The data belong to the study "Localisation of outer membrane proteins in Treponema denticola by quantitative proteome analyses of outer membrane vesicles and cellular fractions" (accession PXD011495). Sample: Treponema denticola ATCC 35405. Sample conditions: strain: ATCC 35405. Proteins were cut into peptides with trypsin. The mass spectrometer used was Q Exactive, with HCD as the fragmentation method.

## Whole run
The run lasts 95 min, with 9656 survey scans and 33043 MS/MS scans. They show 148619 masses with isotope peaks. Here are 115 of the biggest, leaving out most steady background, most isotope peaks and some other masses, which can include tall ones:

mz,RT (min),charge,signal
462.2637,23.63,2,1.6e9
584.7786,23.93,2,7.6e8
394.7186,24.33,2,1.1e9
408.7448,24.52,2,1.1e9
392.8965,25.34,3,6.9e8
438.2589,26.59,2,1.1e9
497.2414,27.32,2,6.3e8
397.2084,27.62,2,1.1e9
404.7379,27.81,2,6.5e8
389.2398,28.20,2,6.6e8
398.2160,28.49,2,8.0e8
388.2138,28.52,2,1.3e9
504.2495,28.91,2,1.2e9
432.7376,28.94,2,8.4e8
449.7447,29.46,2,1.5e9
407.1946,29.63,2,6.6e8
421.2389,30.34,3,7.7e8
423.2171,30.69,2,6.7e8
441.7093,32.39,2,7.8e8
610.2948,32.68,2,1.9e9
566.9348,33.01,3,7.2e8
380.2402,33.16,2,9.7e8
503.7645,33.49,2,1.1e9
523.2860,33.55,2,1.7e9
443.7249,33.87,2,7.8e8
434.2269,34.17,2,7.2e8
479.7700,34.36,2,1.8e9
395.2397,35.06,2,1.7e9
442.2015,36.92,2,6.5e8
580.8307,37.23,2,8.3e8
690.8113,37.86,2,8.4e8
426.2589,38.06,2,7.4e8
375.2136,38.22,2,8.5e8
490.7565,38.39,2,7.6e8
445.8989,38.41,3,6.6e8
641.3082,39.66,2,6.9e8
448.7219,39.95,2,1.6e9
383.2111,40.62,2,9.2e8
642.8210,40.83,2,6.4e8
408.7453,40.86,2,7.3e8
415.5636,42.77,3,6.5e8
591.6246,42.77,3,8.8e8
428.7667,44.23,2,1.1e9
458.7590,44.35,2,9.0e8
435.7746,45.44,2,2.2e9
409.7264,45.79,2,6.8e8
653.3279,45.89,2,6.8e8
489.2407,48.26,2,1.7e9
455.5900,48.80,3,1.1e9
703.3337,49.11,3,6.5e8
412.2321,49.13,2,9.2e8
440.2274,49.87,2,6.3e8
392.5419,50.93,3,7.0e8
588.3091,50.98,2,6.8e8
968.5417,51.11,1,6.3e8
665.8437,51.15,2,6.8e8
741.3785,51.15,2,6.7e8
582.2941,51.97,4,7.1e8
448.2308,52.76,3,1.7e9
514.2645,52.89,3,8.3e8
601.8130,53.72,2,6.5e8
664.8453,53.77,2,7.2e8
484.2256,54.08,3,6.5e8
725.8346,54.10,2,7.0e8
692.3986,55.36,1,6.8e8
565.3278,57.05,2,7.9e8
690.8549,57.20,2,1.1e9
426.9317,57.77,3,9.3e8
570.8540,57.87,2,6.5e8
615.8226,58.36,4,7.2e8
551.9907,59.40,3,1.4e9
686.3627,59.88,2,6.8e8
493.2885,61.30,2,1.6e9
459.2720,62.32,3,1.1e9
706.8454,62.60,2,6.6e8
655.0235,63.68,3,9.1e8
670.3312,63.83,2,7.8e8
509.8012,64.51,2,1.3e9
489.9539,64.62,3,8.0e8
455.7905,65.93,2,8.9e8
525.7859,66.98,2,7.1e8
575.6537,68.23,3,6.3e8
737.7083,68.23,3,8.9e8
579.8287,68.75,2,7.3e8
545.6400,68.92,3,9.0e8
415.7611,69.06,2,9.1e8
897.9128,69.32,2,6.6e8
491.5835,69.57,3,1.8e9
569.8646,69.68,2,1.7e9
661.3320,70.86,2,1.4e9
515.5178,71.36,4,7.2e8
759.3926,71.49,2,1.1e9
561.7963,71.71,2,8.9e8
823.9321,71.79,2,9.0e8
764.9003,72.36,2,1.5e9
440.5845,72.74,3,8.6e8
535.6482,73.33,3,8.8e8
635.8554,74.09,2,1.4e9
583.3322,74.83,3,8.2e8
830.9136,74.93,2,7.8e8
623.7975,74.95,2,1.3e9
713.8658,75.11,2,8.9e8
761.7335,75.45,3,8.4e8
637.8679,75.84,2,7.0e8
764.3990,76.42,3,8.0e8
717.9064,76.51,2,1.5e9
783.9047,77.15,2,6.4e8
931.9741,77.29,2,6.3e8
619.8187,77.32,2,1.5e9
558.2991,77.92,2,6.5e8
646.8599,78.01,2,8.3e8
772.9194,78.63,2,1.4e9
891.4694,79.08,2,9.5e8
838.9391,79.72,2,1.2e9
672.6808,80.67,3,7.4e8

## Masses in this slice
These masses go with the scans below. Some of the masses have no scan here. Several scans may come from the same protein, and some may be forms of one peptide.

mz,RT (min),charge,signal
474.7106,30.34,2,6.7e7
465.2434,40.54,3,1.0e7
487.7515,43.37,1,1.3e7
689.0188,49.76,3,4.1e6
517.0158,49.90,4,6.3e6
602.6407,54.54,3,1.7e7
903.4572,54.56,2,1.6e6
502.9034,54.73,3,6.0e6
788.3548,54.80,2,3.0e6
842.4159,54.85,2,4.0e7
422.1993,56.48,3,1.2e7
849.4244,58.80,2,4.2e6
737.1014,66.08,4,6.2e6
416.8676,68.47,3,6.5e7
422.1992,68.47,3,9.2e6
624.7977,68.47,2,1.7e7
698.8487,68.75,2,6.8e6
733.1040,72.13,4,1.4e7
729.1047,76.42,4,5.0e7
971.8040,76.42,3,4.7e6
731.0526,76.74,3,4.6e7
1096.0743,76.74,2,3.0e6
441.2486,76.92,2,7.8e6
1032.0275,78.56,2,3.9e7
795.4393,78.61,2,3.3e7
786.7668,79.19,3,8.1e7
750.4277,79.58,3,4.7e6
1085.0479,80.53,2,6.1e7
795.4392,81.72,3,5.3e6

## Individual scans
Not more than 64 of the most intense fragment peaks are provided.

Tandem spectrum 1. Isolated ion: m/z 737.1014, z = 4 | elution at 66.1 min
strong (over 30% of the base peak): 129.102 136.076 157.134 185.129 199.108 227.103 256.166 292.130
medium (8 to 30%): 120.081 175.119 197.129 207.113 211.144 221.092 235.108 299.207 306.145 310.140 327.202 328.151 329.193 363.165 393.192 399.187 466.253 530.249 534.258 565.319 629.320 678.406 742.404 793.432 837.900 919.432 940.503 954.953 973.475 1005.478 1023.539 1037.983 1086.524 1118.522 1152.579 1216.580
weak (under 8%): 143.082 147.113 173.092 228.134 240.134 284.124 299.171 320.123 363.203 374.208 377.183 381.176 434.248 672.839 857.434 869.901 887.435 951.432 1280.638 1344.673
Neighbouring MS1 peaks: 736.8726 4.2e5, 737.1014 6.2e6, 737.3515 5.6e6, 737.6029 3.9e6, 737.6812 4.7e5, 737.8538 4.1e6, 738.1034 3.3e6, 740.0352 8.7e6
Matches: {"ALAAYGVPETAYSNEKEM[Oxidation]FDLVHAM[Oxidation]R": "very likely"}
From: Fructose-bisphosphate aldolase class 1 (fda, Q73QV3)
Assignments:
175.12 → y1
393.19 → y3
530.25 → y4
629.32 → y5
742.40 → y6
857.43 → y7
869.90 → y14^2
951.43 → y15^2
185.13 → b2
256.17 → b3
327.20 → b4
329.19 → y3-CH4SO
466.25 → y4-CH4SO
565.32 → y5-CH4SO
678.41 → y6-CH4SO
793.43 → y7-CH4SO
940.50 → y8-CH4SO
1216.58 → y10-CH4SO
1344.67 → y11-CH4SO
837.90 → y14-CH4SO^2
919.43 → y15-CH4SO^2
157.13 → a2
299.21 → a4
143.08 → int. AA
173.09 → int. TA
197.13 → int. VP
199.11 → int. PE-CO
207.11 → int. AY-CO
221.09 → int. YG
227.10 → int. PE
235.11 → int. AY
292.13 → int. AYG
306.15 → int. AAY
310.14 → int. PET-H2O
328.15 → int. PET
363.17 → int. AAYG
399.19 → int. PETA
120.08 → imm. F
136.08 → imm. Y

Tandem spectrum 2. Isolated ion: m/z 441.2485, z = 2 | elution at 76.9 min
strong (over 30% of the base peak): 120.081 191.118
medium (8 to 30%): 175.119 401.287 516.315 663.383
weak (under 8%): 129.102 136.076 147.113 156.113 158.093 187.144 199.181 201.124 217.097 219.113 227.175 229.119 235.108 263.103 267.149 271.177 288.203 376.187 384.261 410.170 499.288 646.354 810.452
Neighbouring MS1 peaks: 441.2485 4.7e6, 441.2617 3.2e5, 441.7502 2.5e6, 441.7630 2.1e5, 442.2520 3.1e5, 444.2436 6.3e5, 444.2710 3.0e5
Matches: {"AFFDLIR": "near certain"}
From: Uncharacterized protein (TDE_2376, Q73K46)
Assignments:
175.12 → y1
288.20 → y2
401.29 → y3
516.32 → y4
663.38 → y5
810.45 → y6
219.11 → b2
158.09 → y1-NH3
271.18 → y2-NH3
384.26 → y3-NH3
499.29 → y4-NH3
646.35 → y5-NH3
191.12 → a2
199.18 → int. LI-CO
201.12 → int. DL-CO
227.18 → int. LI
229.12 → int. DL
235.11 → int. FD-CO
263.10 → int. FD
376.19 → int. FDL
410.17 → int. FFD
120.08 → imm. F

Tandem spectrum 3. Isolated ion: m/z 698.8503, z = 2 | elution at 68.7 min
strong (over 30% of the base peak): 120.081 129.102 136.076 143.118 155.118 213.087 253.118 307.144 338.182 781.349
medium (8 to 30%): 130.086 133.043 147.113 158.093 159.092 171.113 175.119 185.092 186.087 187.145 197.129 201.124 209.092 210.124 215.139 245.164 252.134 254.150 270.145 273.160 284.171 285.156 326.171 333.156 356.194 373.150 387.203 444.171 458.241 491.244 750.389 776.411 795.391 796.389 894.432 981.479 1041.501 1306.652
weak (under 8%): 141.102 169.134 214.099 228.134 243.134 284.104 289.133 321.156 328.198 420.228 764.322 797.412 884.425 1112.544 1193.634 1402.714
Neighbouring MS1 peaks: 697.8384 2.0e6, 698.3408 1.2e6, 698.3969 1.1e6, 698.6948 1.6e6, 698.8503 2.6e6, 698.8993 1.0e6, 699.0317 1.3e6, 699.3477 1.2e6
Matches: {"GLNAFLPSSGDYR": "near certain"}
From: Uncharacterized protein (TDE_2376, Q73K46)
Assignments:
175.12 → y1
338.18 → y2
781.35 → y7
894.43 → y8
1041.50 → y9
1112.54 → y10
171.11 → b2
285.16 → b3
356.19 → b4
158.09 → y1-NH3
321.16 → y2-NH3
764.32 → y7-NH3
143.12 → a2
328.20 → a4
185.09 → int. PS
186.09 → int. NA
228.13 → int. LN
333.16 → int. NAF
444.17 → int. PSSGD
120.08 → imm. F
136.08 → imm. Y

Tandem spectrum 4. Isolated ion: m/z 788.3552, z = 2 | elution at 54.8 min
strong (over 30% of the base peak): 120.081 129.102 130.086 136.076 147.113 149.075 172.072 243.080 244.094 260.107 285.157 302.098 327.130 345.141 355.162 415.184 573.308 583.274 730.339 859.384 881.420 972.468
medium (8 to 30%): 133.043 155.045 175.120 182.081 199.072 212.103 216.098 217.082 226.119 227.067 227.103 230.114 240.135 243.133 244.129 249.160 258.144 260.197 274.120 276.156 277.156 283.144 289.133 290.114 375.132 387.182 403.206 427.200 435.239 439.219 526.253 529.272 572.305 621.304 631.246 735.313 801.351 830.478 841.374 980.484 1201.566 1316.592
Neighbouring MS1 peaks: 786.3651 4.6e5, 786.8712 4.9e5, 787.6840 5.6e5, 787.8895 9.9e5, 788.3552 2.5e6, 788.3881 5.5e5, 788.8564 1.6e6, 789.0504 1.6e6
Matches: {"MQDTQIEFGSYEK": "near certain"}
From: Membrane protein, putative (TDE_0004, Q73RT1)
Assignments:
147.11 → y1
276.16 → y2
439.22 → y3
526.25 → y4
583.27 → y5
730.34 → y6
859.38 → y7
972.47 → y8
1201.57 → y10
1316.59 → y11
260.11 → b2
375.13 → b3
129.10 → y1-H2O
130.09 → y1-NH3
258.14 → y2-H2O
841.37 → y7-H2O
243.08 → b2-NH3
327.13 → int. QDT-H2O
345.14 → int. QDT
120.08 → imm. F
136.08 → imm. Y

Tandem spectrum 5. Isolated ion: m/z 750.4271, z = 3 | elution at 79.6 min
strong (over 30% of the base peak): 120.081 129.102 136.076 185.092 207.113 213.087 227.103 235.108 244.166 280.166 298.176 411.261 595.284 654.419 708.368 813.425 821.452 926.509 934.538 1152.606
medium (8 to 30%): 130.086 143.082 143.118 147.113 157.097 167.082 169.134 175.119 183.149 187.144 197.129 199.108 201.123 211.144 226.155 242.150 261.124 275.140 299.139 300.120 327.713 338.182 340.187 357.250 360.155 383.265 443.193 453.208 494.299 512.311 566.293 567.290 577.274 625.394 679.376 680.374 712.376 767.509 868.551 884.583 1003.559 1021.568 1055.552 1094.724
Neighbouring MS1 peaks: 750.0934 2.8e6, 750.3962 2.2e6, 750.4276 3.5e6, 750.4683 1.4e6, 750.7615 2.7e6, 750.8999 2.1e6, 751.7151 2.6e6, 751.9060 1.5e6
Matches: {"AALDSHILLSPDFTIPSILPK via the M+1 peak": "near certain"}
From: Uncharacterized protein (TDE_2376, Q73K46)
Assignments:
147.11 → y1
244.17 → y2
357.25 → y3
654.42 → y6
327.71 → y6^2
767.51 → y7
868.55 → y8
143.08 → b2
595.28 → b6
708.37 → b7
821.45 → b8
934.54 → b9
1021.57 → b10
129.10 → y1-H2O
130.09 → y1-NH3
226.16 → y2-H2O
577.27 → b6-H2O
1003.56 → b10-H2O
567.29 → a6
680.37 → a7
280.17 → int. LSP-H2O
298.18 → int. LSP
300.12 → int. SPD
338.18 → int. SHI
360.16 → int. PDF
411.26 → int. LLSP
453.21 → int. LDSH
120.08 → imm. F

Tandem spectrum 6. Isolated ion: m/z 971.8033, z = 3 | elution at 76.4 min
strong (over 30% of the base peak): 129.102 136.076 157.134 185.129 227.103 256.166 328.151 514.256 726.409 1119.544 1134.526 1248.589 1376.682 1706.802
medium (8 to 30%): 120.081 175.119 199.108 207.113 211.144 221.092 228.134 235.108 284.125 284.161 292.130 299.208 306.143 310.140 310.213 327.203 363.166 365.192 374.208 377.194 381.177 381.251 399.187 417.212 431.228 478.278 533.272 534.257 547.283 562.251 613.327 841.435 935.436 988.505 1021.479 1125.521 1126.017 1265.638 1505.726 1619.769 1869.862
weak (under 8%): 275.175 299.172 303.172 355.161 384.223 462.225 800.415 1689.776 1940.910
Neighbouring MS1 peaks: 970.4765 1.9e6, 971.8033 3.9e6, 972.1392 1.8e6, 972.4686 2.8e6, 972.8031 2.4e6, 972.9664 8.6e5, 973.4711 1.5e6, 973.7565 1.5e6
Against scan 1, this peptide measures about 31.99 Da lighter. The peaks in common include scan 1's b2, b3, b4 and y1. Moved by the same mass, divided by the ion's charge: that scan's y15^2 to 935.44.
Matches: {"ALAAYGVPETAYSNEKEMFDLVHAMR": "near certain"}
From: Fructose-bisphosphate aldolase class 1 (fda, Q73QV3)
Assignments:
175.12 → y1
377.19 → y3
514.26 → y4
613.33 → y5
726.41 → y6
841.44 → y7
988.51 → y8
1119.54 → y9
1248.59 → y10
1376.68 → y11
1505.73 → y12
1619.77 → y13
1706.80 → y14
1869.86 → y15
935.44 → y15^2
1940.91 → y16
1021.48 → y17^2
1134.53 → y19^2
185.13 → b2
256.17 → b3
327.20 → b4
547.28 → b6
1689.78 → y14-NH3
1125.52 → y19-H2O^2
1126.02 → y19-NH3^2
157.13 → a2
299.21 → a4
199.11 → int. PE-CO
207.11 → int. AY-CO
221.09 → int. YG
227.10 → int. PE
235.11 → int. AY
292.13 → int. AYG
306.14 → int. AAY
310.14 → int. PET-H2O
328.15 → int. PET
363.17 → int. AAYG
399.19 → int. PETA
417.21 → int. YGVP
562.25 → int. PETAY
120.08 → imm. F
136.08 → imm. Y

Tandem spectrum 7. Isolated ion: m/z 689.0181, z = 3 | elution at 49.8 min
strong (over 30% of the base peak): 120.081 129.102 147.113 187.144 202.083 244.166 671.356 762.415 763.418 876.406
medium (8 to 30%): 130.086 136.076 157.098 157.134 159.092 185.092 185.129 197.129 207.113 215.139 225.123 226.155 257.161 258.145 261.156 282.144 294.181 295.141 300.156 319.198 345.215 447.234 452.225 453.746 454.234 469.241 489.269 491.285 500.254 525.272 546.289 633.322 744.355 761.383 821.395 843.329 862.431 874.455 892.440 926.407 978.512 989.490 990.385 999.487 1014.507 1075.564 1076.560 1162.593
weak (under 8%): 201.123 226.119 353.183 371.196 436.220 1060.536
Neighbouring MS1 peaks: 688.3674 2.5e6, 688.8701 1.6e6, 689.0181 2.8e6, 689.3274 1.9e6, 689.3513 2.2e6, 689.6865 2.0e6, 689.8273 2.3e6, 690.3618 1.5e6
Matches: {"MKNDKGFIAALDQSGGSTPK": "near certain"}
From: Fructose-bisphosphate aldolase class 1 (fda, Q73QV3)
Assignments:
147.11 → y1
244.17 → y2
345.22 → y3
489.27 → y5
546.29 → y6
633.32 → y7
761.38 → y8
876.41 → y9
989.49 → y10
1060.54 → y11
821.40 → b7
1076.56 → b10
129.10 → y1-H2O
130.09 → y1-NH3
226.16 → y2-H2O
744.36 → y8-NH3
300.16 → b5-H2O^2
202.08 → int. SGG
371.20 → int. AALD
120.08 → imm. F

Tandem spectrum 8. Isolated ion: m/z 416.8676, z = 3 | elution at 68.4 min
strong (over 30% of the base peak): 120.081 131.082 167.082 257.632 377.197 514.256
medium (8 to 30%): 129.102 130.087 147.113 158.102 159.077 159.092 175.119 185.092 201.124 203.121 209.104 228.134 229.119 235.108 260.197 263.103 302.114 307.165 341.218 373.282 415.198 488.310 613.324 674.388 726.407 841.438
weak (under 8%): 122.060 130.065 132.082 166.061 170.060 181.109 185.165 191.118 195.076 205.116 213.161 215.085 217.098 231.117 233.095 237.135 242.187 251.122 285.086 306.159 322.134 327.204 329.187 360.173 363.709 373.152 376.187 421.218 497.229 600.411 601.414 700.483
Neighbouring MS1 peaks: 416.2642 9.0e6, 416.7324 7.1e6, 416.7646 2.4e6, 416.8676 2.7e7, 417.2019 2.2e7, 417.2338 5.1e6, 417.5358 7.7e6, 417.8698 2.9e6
Against scan 6, the neutral mass is about 1664.81 Da lighter. Recurring here: that scan's y1, y3, y4, y5, y6 and y7.
Matches: {"EMFDLVHAMR": "near certain"}
From: Fructose-bisphosphate aldolase class 1 (fda, Q73QV3)
Assignments:
175.12 → y1
306.16 → y2
377.20 → y3
514.26 → y4
257.63 → y4^2
613.32 → y5
307.17 → y5^2
726.41 → y6
363.71 → y6^2
841.44 → y7
421.22 → y7^2
360.17 → y3-NH3
497.23 → y4-NH3
233.10 → a2
181.11 → int. HA-CO
185.17 → int. LV-CO
201.12 → int. DL-CO
209.10 → int. HA
213.16 → int. LV
229.12 → int. DL
235.11 → int. FD-CO
237.14 → int. VH
263.10 → int. FD
376.19 → int. FDL
120.08 → imm. F

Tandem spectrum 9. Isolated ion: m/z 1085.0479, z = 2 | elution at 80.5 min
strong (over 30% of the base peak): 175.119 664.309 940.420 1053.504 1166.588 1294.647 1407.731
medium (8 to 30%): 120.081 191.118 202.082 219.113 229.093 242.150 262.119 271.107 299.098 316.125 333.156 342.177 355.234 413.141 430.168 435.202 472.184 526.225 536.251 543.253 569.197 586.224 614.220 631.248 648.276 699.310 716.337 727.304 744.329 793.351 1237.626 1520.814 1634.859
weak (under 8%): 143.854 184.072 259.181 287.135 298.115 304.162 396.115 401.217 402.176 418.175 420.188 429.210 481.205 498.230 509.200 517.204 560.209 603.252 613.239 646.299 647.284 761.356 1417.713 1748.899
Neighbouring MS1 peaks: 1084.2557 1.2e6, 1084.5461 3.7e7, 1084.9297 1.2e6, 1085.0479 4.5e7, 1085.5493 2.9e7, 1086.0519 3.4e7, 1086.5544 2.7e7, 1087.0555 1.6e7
Matches: {"AFNSNNILGAILFEQTMER via the M+1 peak": "near certain"}
From: Fructose-bisphosphate aldolase class 1 (fda, Q73QV3)
Assignments:
175.12 → y1
304.16 → y2
435.20 → y3
536.25 → y4
664.31 → y5
793.35 → y6
940.42 → y7
1053.50 → y8
1166.59 → y9
1237.63 → y10
1294.65 → y11
1407.73 → y12
1520.81 → y13
1634.86 → y14
1748.90 → y15
219.11 → b2
333.16 → b3
420.19 → b4
648.28 → b6
761.36 → b7
287.14 → y2-NH3
418.18 → y3-NH3
646.30 → y5-H2O
647.28 → y5-NH3
316.13 → b3-NH3
402.18 → b4-H2O
517.20 → b5-NH3
631.25 → b6-NH3
744.33 → b7-NH3
191.12 → a2
184.07 → int. NS-H2O
202.08 → int. NS
229.09 → int. NN
242.15 → int. LGA
262.12 → int. FN
342.18 → int. NNI
355.23 → int. ILGA
429.21 → int. SNNI
430.17 → int. NSNN
120.08 → imm. F

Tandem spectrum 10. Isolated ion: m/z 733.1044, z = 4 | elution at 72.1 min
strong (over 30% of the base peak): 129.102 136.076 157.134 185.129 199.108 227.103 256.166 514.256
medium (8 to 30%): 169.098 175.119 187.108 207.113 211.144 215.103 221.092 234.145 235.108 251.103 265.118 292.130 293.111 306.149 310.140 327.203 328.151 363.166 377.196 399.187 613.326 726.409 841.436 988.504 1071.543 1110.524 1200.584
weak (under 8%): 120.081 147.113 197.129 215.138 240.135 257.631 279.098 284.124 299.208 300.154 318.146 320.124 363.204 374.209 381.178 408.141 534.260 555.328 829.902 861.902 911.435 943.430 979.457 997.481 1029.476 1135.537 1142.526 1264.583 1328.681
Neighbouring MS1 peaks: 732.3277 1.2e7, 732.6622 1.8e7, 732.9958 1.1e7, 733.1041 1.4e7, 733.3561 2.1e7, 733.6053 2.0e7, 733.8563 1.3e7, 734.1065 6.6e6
Against scan 1, the neutral mass is about 15.99 Da lighter. The peaks in common include that scan's b2, b3, b4 and y1. Shifted by that mass: scan 1's y3 to 377.20, y4 to 514.26, y5 to 613.33, y6 to 726.41, y7 to 841.44.
Matches: {"ALAAYGVPETAYSNEKEM[Oxidation]FDLVHAMR": "near certain"}
From: Fructose-bisphosphate aldolase class 1 (fda, Q73QV3)
Assignments:
175.12 → y1
377.20 → y3
514.26 → y4
257.63 → y4^2
613.33 → y5
726.41 → y6
841.44 → y7
988.50 → y8
1135.54 → y9
1264.58 → y10
861.90 → y14^2
943.43 → y15^2
1029.48 → y17^2
1142.53 → y19^2
185.13 → b2
256.17 → b3
327.20 → b4
1071.54 → y9-CH4SO
1200.58 → y10-CH4SO
1328.68 → y11-CH4SO
829.90 → y14-CH4SO^2
911.44 → y15-CH4SO^2
997.48 → y17-CH4SO^2
1110.52 → y19-CH4SO^2
157.13 → a2
299.21 → a4
197.13 → int. VP
199.11 → int. PE-CO
207.11 → int. AY-CO
221.09 → int. YG
227.10 → int. PE
235.11 → int. AY
251.10 → int. YS
292.13 → int. AYG
310.14 → int. PET-H2O
328.15 → int. PET
363.17 → int. AAYG
399.19 → int. PETA
120.08 → imm. F
136.08 → imm. Y

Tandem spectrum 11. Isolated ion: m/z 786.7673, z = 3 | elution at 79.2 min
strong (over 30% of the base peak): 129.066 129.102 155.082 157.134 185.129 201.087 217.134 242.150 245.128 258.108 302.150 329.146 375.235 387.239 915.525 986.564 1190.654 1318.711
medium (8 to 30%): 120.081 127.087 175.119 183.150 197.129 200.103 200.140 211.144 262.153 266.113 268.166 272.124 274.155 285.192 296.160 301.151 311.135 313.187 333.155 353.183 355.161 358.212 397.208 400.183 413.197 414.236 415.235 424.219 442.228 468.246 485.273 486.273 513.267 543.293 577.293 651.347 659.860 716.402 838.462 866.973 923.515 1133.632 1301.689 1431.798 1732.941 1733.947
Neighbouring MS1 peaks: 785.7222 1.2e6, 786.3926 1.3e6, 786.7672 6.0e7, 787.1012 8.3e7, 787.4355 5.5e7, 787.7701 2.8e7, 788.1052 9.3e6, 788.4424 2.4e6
Matches: {"IAGAEALGPFLQGFAKPISDLSR": "near certain"}
From: Phosphate acetyltransferase (pta, Q73RP3)
Assignments:
175.12 → y1
262.15 → y2
375.24 → y3
577.29 → y5
915.53 → y8
986.56 → y9
1133.63 → y10
1190.65 → y11
1318.71 → y12
659.86 → y12^2
1431.80 → y13
716.40 → y13^2
838.46 → y15^2
1732.94 → y16
866.97 → y16^2
923.52 → y17^2
185.13 → b2
242.15 → b3
313.19 → b4
442.23 → b5
513.27 → b6
358.21 → y3-NH3
485.27 → y9-NH3^2
1301.69 → y12-NH3
651.35 → y12-NH3^2
424.22 → b5-H2O
157.13 → a2
285.19 → a4
414.24 → a5
127.09 → int. GP-CO
129.07 → int. AG
155.08 → int. GP
183.15 → int. PI-CO
200.10 → int. AGA
200.14 → int. AK
201.09 → int. AE
211.14 → int. PI
217.13 → int. PF-CO
245.13 → int. PF
258.11 → int. GAE
268.17 → int. LGP
272.12 → int. AEA
302.15 → int. GPF
329.15 → int. AGAE
333.16 → int. QGF
415.24 → int. LGPF
486.27 → int. PFLQ
543.29 → int. PFLQG
120.08 → imm. F
1733.95 → y16 iso1

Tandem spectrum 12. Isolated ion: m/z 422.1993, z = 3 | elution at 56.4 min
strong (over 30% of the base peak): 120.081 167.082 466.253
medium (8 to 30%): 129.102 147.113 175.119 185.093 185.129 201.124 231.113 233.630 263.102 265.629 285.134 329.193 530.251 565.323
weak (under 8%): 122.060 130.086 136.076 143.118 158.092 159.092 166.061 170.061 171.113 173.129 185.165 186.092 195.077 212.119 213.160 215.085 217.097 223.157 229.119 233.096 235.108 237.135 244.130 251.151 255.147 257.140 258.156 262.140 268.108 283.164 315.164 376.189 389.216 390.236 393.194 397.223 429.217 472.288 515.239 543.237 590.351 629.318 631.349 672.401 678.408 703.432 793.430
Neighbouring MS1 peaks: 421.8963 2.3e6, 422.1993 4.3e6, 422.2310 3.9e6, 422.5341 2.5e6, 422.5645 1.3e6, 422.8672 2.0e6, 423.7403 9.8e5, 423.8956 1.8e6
Against scan 8, this peptide measures about 16.00 Da heavier. The peaks in common include scan 8's y1. Moved by the same mass, divided by the ion's charge: that scan's y3 to 393.19, y4 to 530.25, y4^2 to 265.63, y5 to 629.32, y5^2 to 315.16.
Matches: {"EMFDLVHAM[Oxidation]R": "near certain"}
From: Fructose-bisphosphate aldolase class 1 (fda, Q73QV3)
Assignments:
175.12 → y1
393.19 → y3
530.25 → y4
265.63 → y4^2
629.32 → y5
315.16 → y5^2
429.22 → y7^2
158.09 → y1-NH3
258.16 → y2-CH4SO
329.19 → y3-CH4SO
466.25 → y4-CH4SO
233.63 → y4-CH4SO^2
565.32 → y5-CH4SO
283.16 → y5-CH4SO^2
678.41 → y6-CH4SO
793.43 → y7-CH4SO
233.10 → a2
376.19 → int. FDL
120.08 → imm. F

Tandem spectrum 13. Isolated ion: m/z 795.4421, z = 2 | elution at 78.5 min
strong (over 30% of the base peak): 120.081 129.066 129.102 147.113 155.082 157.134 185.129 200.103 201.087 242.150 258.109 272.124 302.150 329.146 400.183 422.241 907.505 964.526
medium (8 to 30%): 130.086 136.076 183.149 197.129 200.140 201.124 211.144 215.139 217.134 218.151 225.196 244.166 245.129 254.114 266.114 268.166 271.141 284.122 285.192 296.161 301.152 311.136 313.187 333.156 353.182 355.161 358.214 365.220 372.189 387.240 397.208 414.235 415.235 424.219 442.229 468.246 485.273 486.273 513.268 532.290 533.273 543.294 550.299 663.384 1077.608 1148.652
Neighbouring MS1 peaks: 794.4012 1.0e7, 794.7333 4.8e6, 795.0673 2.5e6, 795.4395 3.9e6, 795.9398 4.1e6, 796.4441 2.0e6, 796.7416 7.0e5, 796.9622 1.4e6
Compared with scan 11, the neutral mass is about 768.41 Da lighter. The peaks in common include scan 11's b2, b3, b4, b5 and b6. Moved by the same mass: that scan's y8 to 147.11 (y1 here), y9 to 218.15 (y2 here), y10 to 365.22 (y3 here), y11 to 422.24 (y4 here), y12 to 550.30 (y5 here).
Matches: {"IAGAEALGPFLQGFAK": "near certain"}
From: Phosphate acetyltransferase (pta, Q73RP3)
Assignments:
147.11 → y1
218.15 → y2
365.22 → y3
422.24 → y4
550.30 → y5
663.38 → y6
907.51 → y8
964.53 → y9
1077.61 → y10
1148.65 → y11
185.13 → b2
242.15 → b3
313.19 → b4
442.23 → b5
513.27 → b6
129.10 → y1-H2O
130.09 → y1-NH3
200.14 → y2-H2O
201.12 → y2-NH3
533.27 → y5-NH3
424.22 → b5-H2O
157.13 → a2
285.19 → a4
414.24 → a5
485.27 → a6
129.07 → int. AG
155.08 → int. GP
200.10 → int. AGA
201.09 → int. AE
217.13 → int. PF-CO
245.13 → int. PF
254.11 → int. AEA-H2O
258.11 → int. GAE
268.17 → int. LGP
272.12 → int. AEA
302.15 → int. GPF
329.15 → int. AGAE
333.16 → int. QGF
358.21 → int. PFL
415.24 → int. LGPF
486.27 → int. PFLQ
543.29 → int. PFLQG
120.08 → imm. F

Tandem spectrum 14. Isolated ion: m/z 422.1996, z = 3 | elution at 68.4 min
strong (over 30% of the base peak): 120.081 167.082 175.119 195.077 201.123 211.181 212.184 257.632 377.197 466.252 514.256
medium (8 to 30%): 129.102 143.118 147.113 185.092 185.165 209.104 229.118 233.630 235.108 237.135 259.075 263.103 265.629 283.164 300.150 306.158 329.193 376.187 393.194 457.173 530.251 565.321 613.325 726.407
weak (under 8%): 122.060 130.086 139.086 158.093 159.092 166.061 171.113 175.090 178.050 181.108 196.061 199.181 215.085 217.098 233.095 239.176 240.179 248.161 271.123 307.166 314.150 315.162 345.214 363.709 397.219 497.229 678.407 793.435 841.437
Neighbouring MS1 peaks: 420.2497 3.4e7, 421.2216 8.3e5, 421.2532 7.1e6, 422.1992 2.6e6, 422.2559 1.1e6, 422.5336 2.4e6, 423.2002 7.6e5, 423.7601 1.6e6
Against scan 8, this peptide measures about 16.00 Da heavier. The peaks in common include scan 8's y3, y4, y4^2, y5, y5^2, y6, y6^2 and y7.
Matches: {"EM[Oxidation]FDLVHAMR": "near certain"}
From: Fructose-bisphosphate aldolase class 1 (fda, Q73QV3)
Assignments:
175.12 → y1
306.16 → y2
377.20 → y3
514.26 → y4
257.63 → y4^2
613.33 → y5
307.17 → y5^2
726.41 → y6
363.71 → y6^2
841.44 → y7
158.09 → y1-NH3
497.23 → y4-NH3
259.08 → b2-H2O
376.19 → int. FDL
120.08 → imm. F

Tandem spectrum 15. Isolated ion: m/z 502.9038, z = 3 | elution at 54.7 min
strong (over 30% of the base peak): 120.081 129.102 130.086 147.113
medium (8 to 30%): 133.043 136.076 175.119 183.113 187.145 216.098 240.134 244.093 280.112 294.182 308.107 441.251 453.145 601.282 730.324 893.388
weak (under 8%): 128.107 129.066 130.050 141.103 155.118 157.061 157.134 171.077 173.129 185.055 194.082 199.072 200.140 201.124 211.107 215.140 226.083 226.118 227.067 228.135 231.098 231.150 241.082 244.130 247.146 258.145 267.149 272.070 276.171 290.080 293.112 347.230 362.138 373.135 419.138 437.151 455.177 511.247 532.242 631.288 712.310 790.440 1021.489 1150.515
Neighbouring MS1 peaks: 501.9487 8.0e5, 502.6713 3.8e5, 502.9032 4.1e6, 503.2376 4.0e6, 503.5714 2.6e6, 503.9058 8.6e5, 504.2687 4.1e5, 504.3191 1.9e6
Matches: {"LNEEKYEC[Carbamidomethyl]FFK": "near certain"}
From: Uncharacterized protein (TDE_2376, Q73K46)
Assignments:
147.11 → y1
294.18 → y2
441.25 → y3
601.28 → y4
730.32 → y5
893.39 → y6
1021.49 → y7
511.25 → y7^2
228.14 → b2
129.10 → y1-H2O
130.09 → y1-NH3
276.17 → y2-H2O
712.31 → y5-H2O
631.29 → y9-H2O^2
211.11 → b2-NH3
200.14 → a2
216.10 → int. NE-CO
226.08 → int. NE-H2O
240.13 → int. EK-H2O
244.09 → int. NE
258.15 → int. EK
272.07 → int. EC[Carbamidomethyl]-H2O
280.11 → int. C[Carbamidomethyl]F-CO
290.08 → int. EC[Carbamidomethyl]
293.11 → int. YE
308.11 → int. C[Carbamidomethyl]F
373.14 → int. NEE
419.14 → int. EC[Carbamidomethyl]F-H2O
437.15 → int. EC[Carbamidomethyl]F
453.15 → int. YEC[Carbamidomethyl]
455.18 → int. C[Carbamidomethyl]FF
120.08 → imm. F
133.04 → imm. C(cam)
136.08 → imm. Y

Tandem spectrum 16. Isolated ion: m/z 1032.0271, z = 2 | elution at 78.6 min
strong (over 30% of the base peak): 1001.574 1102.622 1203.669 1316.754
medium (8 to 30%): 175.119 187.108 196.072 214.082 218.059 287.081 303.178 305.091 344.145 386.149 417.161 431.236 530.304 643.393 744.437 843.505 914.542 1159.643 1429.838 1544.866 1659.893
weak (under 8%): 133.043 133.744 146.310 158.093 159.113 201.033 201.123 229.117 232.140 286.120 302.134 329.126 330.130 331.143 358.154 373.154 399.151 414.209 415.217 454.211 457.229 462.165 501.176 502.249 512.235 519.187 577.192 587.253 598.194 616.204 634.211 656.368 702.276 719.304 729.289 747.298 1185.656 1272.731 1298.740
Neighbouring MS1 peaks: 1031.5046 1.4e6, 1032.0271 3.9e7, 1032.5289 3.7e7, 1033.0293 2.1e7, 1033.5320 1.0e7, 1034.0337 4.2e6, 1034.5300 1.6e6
Matches: {"GC[Carbamidomethyl]SVDDIITTSAVTLVQAGR": "near certain"}
From: Phosphate acetyltransferase (pta, Q73RP3)
Assignments:
175.12 → y1
232.14 → y2
303.18 → y3
431.24 → y4
530.30 → y5
643.39 → y6
744.44 → y7
843.51 → y8
914.54 → y9
1001.57 → y10
1102.62 → y11
1203.67 → y12
1316.75 → y13
1429.84 → y14
1544.87 → y15
1659.89 → y16
218.06 → b2
305.09 → b3
519.19 → b5
634.21 → b6
747.30 → b7
158.09 → y1-NH3
414.21 → y4-NH3
1185.66 → y12-H2O
1298.74 → y13-H2O
287.08 → b3-H2O
386.15 → b4-H2O
501.18 → b5-H2O
616.20 → b6-H2O
729.29 → b7-H2O
719.30 → a7
159.11 → int. SV-CO
187.11 → int. SV
201.12 → int. VT
229.12 → int. DI
302.13 → int. SVD
330.13 → int. VDD
344.15 → int. DDI
417.16 → int. SVDD
457.23 → int. DDII
462.17 → int. C[Carbamidomethyl]SVD
133.04 → imm. C(cam)

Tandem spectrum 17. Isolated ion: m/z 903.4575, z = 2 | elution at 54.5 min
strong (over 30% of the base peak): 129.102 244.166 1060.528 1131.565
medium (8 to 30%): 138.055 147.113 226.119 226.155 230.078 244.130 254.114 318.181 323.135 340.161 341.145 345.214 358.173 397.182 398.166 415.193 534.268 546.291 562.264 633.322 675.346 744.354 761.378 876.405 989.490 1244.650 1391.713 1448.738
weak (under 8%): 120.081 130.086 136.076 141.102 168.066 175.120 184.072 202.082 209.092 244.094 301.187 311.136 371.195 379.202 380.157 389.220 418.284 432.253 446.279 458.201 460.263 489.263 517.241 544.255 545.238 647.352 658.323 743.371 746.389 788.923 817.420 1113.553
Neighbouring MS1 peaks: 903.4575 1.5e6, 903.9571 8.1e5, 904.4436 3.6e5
Against scan 7, the neutral mass is about 259.13 Da lighter. Recurring here: scan 7's y3, y5, y6, y7, y8, y9, y10 and y11. Shifted by that mass: scan 7's b7 to 562.26 (b5 here), b10 to 817.42 (b8 here).
Matches: {"NDKGFIAALDQSGGSTPK": "near certain"}
From: Fructose-bisphosphate aldolase class 1 (fda, Q73QV3)
Assignments:
147.11 → y1
244.17 → y2
345.21 → y3
489.26 → y5
546.29 → y6
633.32 → y7
761.38 → y8
876.41 → y9
989.49 → y10
1060.53 → y11
1131.57 → y12
1244.65 → y13
1391.71 → y14
1448.74 → y15
788.92 → y16^2
230.08 → b2
358.17 → b3
415.19 → b4
562.26 → b5
675.35 → b6
746.39 → b7
817.42 → b8
129.10 → y1-H2O
130.09 → y1-NH3
226.16 → y2-H2O
743.37 → y8-H2O
744.35 → y8-NH3
1113.55 → y12-H2O
340.16 → b3-H2O
341.15 → b3-NH3
397.18 → b4-H2O
398.17 → b4-NH3
544.26 → b5-H2O
545.24 → b5-NH3
658.32 → b6-NH3
202.08 → a2
534.27 → a5
647.35 → a6
244.09 → int. DQ
244.13 → int. DK
318.18 → int. GFI
371.20 → int. AALD
389.22 → int. GFIA
446.28 → int. KGFI
120.08 → imm. F

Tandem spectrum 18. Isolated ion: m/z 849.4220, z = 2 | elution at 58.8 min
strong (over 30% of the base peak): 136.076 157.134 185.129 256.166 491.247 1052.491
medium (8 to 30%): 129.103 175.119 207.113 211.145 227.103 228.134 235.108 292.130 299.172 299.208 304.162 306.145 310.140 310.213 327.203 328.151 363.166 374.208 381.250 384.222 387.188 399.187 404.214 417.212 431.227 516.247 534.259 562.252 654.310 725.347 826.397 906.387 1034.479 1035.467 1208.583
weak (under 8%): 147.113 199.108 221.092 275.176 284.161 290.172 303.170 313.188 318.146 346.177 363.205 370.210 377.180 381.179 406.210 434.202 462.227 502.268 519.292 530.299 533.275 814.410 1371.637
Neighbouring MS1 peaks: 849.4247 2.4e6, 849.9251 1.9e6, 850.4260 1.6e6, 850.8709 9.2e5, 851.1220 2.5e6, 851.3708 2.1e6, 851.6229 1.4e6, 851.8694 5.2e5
Compared with scan 6, this peptide measures about 1215.56 Da lighter. Shared peaks include that scan's b2, b3 and b4. Shifted by that mass: scan 6's y12 to 290.17 (y2 here), y13 to 404.21 (y3 here), y14 to 491.25 (y4 here), y15 to 654.31 (y5 here), y16 to 725.35 (y6 here).
Matches: {"ALAAYGVPETAYSNE[Methyl]K": "very likely"}
From: Fructose-bisphosphate aldolase class 1 (fda, Q73QV3)
Assignments:
147.11 → y1
290.17 → y2
404.21 → y3
491.25 → y4
654.31 → y5
725.35 → y6
826.40 → y7
1052.49 → y9
1208.58 → y11
1371.64 → y12
185.13 → b2
256.17 → b3
327.20 → b4
129.10 → y1-H2O
387.19 → y3-NH3
1034.48 → y9-H2O
1035.47 → y9-NH3
157.13 → a2
299.21 → a4
199.11 → int. PE-CO
207.11 → int. AY-CO
221.09 → int. YG
227.10 → int. PE
235.11 → int. AY
292.13 → int. AYG
306.15 → int. AAY
310.14 → int. PET-H2O
328.15 → int. PET
363.17 → int. AAYG
399.19 → int. PETA
417.21 → int. YGVP
562.25 → int. PETAY
136.08 → imm. Y

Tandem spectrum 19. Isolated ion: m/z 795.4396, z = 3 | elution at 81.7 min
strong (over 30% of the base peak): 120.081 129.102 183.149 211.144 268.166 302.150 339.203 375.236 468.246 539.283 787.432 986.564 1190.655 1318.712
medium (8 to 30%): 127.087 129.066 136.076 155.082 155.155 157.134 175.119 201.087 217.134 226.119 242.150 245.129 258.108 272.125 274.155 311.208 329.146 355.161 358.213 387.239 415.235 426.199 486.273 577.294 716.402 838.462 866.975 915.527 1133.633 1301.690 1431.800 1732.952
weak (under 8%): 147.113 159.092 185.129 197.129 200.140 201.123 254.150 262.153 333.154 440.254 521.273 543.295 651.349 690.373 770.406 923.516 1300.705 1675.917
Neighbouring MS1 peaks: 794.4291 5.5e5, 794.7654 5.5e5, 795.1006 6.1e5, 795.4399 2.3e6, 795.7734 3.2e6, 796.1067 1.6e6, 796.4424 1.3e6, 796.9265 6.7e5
Relative to scan 11, the neutral mass is about 26.02 Da heavier. Shared peaks include that scan's y11, y12, y13, y13^2, y15^2, y16, y16^2 and y17^2. Moved by the same mass: that scan's b2 to 211.14, b3 to 268.17, b4 to 339.20, b5 to 468.25, b6 to 539.28.
Matches: {"[Delta:H(2)C(2)]-IAGAEALGPFLQGFAKPISDLSR": "very likely"}
From: Phosphate acetyltransferase (pta, Q73RP3)
Assignments:
175.12 → y1
262.15 → y2
375.24 → y3
577.29 → y5
690.37 → y6
787.43 → y7
915.53 → y8
986.56 → y9
1133.63 → y10
1190.66 → y11
1318.71 → y12
1431.80 → y13
716.40 → y13^2
1675.92 → y15
838.46 → y15^2
1732.95 → y16
866.98 → y16^2
923.52 → y17^2
211.14 → b2
268.17 → b3
339.20 → b4
468.25 → b5
539.28 → b6
358.21 → y3-NH3
770.41 → y7-NH3
1300.71 → y12-H2O
1301.69 → y12-NH3
651.35 → y12-NH3^2
521.27 → b6-H2O
183.15 → a2
311.21 → a4
440.25 → a5
127.09 → int. GP-CO
129.07 → int. AG
155.08 → int. GP
157.13 → int. AL-CO
185.13 → int. AL
200.14 → int. AK
201.09 → int. AE
201.12 → int. IS
217.13 → int. PF-CO
242.15 → int. LQ
245.13 → int. PF
258.11 → int. GAE
272.13 → int. AEA
302.15 → int. GPF
329.15 → int. AGAE
333.15 → int. QGF
415.24 → int. LGPF
486.27 → int. PFLQ
543.30 → int. PFLQG
120.08 → imm. F

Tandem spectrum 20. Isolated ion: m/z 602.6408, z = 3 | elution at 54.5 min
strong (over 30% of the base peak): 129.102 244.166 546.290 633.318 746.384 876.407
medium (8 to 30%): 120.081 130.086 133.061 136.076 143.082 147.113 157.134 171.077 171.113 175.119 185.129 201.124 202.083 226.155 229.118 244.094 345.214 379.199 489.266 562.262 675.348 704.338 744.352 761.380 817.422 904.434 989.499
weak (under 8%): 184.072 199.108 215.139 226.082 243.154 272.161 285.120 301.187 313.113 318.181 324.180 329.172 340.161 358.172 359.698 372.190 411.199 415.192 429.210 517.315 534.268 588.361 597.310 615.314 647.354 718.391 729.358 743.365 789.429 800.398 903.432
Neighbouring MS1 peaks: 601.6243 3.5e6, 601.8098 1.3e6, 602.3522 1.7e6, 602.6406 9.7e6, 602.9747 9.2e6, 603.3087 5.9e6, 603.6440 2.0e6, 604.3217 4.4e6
Same neutral mass as scan 17, in a different charge state and at about the same time. Shared peaks include that scan's y2, y3, y5, y6, y7, y8, y9 and y10.
Matches: {"NDKGFIAALDQSGGSTPK": "near certain"}
From: Fructose-bisphosphate aldolase class 1 (fda, Q73QV3)
Assignments:
147.11 → y1
244.17 → y2
345.21 → y3
489.27 → y5
546.29 → y6
633.32 → y7
761.38 → y8
876.41 → y9
989.50 → y10
358.17 → b3
415.19 → b4
562.26 → b5
675.35 → b6
746.38 → b7
817.42 → b8
129.10 → y1-H2O
130.09 → y1-NH3
226.16 → y2-H2O
615.31 → y7-H2O
743.37 → y8-H2O
744.35 → y8-NH3
372.19 → y8-H2O^2
340.16 → b3-H2O
171.08 → b3-NH3^2
329.17 → b6-H2O^2
729.36 → b7-NH3
800.40 → b8-NH3
202.08 → a2
534.27 → a5
647.35 → a6
718.39 → a7
789.43 → a8
143.08 → int. AA
157.13 → int. IA-CO
171.11 → int. TP-CO
185.13 → int. IA
199.11 → int. TP
201.12 → int. LD-CO
229.12 → int. LD
244.09 → int. DQ
318.18 → int. GFI
120.08 → imm. F

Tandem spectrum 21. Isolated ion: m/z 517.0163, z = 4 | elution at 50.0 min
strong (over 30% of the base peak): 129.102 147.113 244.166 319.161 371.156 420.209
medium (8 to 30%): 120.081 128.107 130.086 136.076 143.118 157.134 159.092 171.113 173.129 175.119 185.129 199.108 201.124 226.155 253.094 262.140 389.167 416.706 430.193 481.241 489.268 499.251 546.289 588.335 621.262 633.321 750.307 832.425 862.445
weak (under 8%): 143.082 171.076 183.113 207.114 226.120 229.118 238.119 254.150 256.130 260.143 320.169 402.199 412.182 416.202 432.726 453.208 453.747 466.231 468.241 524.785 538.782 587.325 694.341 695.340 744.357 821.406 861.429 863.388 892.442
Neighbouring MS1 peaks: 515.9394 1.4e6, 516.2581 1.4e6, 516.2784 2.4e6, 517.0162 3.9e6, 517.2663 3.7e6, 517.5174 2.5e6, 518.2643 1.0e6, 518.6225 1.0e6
The same neutral mass as scan 7, in a different charge state and at about the same time. Shared peaks include scan 7's b7, y1, y2, y5, y6 and y7.
Matches: {"MKNDKGFIAALDQSGGSTPK": "very likely"}
From: Fructose-bisphosphate aldolase class 1 (fda, Q73QV3)
Assignments:
147.11 → y1
244.17 → y2
489.27 → y5
546.29 → y6
633.32 → y7
260.14 → b2
821.41 → b7
538.78 → b10^2
129.10 → y1-H2O
130.09 → y1-NH3
226.16 → y2-H2O
744.36 → y8-NH3
430.19 → y9-NH3^2
402.20 → b7-H2O^2
120.08 → imm. F

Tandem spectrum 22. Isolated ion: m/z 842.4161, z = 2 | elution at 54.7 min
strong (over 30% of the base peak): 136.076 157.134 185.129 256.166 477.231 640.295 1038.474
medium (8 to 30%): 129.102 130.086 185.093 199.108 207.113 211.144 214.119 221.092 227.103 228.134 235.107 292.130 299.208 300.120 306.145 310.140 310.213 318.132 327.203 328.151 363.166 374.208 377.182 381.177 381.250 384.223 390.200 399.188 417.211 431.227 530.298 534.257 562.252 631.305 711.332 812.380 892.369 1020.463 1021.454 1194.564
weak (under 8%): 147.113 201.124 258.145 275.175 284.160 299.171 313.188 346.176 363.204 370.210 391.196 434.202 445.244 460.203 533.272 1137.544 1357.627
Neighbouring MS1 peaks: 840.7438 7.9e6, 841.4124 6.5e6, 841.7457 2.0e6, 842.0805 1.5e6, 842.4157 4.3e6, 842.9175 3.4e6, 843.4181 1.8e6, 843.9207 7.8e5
Compared with scan 18, this peptide measures about 14.01 Da lighter. The peaks in common include that scan's b2, b3, b4 and y1. Shifted by that mass: scan 18's y3 to 390.20, y4 to 477.23, y5 to 640.30, y6 to 711.33, y7 to 812.38.
Matches: {"ALAAYGVPETAYSNEK": "near certain"}
From: Fructose-bisphosphate aldolase class 1 (fda, Q73QV3)
Assignments:
147.11 → y1
390.20 → y3
477.23 → y4
640.30 → y5
711.33 → y6
812.38 → y7
1038.47 → y9
1137.54 → y10
1194.56 → y11
1357.63 → y12
185.13 → b2
256.17 → b3
327.20 → b4
129.10 → y1-H2O
130.09 → y1-NH3
258.15 → y2-H2O
460.20 → y4-NH3
1020.46 → y9-H2O
1021.45 → y9-NH3
157.13 → a2
299.21 → a4
199.11 → int. PE-CO
207.11 → int. AY-CO
221.09 → int. YG
227.10 → int. PE
235.11 → int. AY
292.13 → int. AYG
306.15 → int. AAY
310.14 → int. PET-H2O
328.15 → int. PET
363.17 → int. AAYG
391.20 → int. AYGV
399.19 → int. PETA
417.21 → int. YGVP
562.25 → int. PETAY
136.08 → imm. Y

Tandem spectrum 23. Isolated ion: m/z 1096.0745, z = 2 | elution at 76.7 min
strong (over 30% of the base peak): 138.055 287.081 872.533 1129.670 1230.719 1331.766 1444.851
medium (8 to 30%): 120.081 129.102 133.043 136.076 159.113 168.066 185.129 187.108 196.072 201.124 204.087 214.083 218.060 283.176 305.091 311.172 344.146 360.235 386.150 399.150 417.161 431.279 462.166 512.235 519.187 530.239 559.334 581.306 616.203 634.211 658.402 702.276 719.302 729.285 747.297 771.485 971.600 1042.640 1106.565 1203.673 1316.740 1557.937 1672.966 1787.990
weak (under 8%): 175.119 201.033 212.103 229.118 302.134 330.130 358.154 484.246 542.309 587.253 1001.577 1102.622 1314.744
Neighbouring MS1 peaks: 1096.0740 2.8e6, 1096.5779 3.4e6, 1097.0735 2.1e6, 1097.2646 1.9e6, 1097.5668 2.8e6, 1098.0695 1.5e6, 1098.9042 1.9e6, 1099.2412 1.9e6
Relative to scan 16, this peptide measures about 128.09 Da heavier. Shared peaks include scan 16's b2, b3, b5, b6 and b7. Moved by the same mass: scan 16's y2 to 360.24 (y3 here), y4 to 559.33 (y5 here), y5 to 658.40 (y6 here), y6 to 771.49 (y7 here), y7 to 872.53 (y8 here).
Matches: {"GC[Carbamidomethyl]SVDDIITTSAVTLVQAGRK": "near certain"}
From: Phosphate acetyltransferase (pta, Q73RP3)
Assignments:
360.24 → y3
559.33 → y5
658.40 → y6
771.49 → y7
872.53 → y8
971.60 → y9
1042.64 → y10
1129.67 → y11
1230.72 → y12
1331.77 → y13
1444.85 → y14
1557.94 → y15
1672.97 → y16
1787.99 → y17
218.06 → b2
305.09 → b3
519.19 → b5
634.21 → b6
747.30 → b7
129.10 → y1-H2O
542.31 → y5-NH3
1314.74 → y13-NH3
287.08 → b3-H2O
386.15 → b4-H2O
616.20 → b6-H2O
729.29 → b7-H2O
719.30 → a7
159.11 → int. SV-CO
187.11 → int. SV
201.12 → int. VT
229.12 → int. DI
302.13 → int. SVD
330.13 → int. VDD
344.15 → int. DDI
417.16 → int. SVDD
462.17 → int. C[Carbamidomethyl]SVD
133.04 → imm. C(cam)

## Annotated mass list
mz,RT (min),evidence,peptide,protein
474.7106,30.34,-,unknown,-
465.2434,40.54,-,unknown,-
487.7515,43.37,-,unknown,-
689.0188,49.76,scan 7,MKNDKGFIAALDQSGGSTPK,fda
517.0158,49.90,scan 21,MKNDKGFIAALDQSGGSTPK,fda
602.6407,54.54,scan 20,NDKGFIAALDQSGGSTPK,fda
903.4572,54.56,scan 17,NDKGFIAALDQSGGSTPK,fda
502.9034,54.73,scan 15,LNEEKYEC[Carbamidomethyl]FFK,Uncharacterized protein (Q73K46)
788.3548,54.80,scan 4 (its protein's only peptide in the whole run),MQDTQIEFGSYEK,"Membrane protein, putative (Q73RT1) (rests on one peptide)"
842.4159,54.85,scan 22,ALAAYGVPETAYSNEK,fda
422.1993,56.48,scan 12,EMFDLVHAM[Oxidation]R,fda
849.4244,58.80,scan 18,ALAAYGVPETAYSNE[Methyl]K,fda
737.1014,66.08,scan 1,ALAAYGVPETAYSNEKEM[Oxidation]FDLVHAM[Oxidation]R,fda
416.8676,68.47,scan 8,EMFDLVHAMR,fda
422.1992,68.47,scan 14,EM[Oxidation]FDLVHAMR,fda
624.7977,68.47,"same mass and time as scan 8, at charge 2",EMFDLVHAMR,fda
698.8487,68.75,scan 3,GLNAFLPSSGDYR,Uncharacterized protein (Q73K46)
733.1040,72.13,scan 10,ALAAYGVPETAYSNEKEM[Oxidation]FDLVHAMR,fda
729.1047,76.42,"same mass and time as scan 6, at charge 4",ALAAYGVPETAYSNEKEMFDLVHAMR,fda
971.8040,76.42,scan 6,ALAAYGVPETAYSNEKEMFDLVHAMR,fda
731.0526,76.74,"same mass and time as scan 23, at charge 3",GC[Carbamidomethyl]SVDDIITTSAVTLVQAGRK,pta
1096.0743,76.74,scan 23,GC[Carbamidomethyl]SVDDIITTSAVTLVQAGRK,pta
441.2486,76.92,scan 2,AFFDLIR,Uncharacterized protein (Q73K46)
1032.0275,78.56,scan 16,GC[Carbamidomethyl]SVDDIITTSAVTLVQAGR,pta
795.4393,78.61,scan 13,IAGAEALGPFLQGFAK,pta
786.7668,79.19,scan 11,IAGAEALGPFLQGFAKPISDLSR,pta
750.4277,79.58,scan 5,AALDSHILLSPDFTIPSILPK via the M+1 peak,Uncharacterized protein (Q73K46)
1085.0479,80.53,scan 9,AFNSNNILGAILFEQTMER via the M+1 peak,fda
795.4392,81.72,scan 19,[Delta:H(2)C(2)]-IAGAEALGPFLQGFAKPISDLSR,pta

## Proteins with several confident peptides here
- Scans 1, 6, 7, 8, 9, 10, 12, 14, 17, 18, 20, 21 and 22: 6 peptides of Fructose-bisphosphate aldolase class 1 (fda, Q73QV3). These scans cover residues 9-54 and 62-80 of its 295 residues.
- Scans 2, 3, 5 and 15: 4 peptides of Uncharacterized protein (TDE_2376, Q73K46). These scans cover residues 61-73, 172-178 and 236-267 of its 288 residues.
- Scans 11, 13, 16, 19 and 23: 4 peptides of Phosphate acetyltransferase (pta, Q73RP3). These scans cover residues 292-335 of its 335 residues.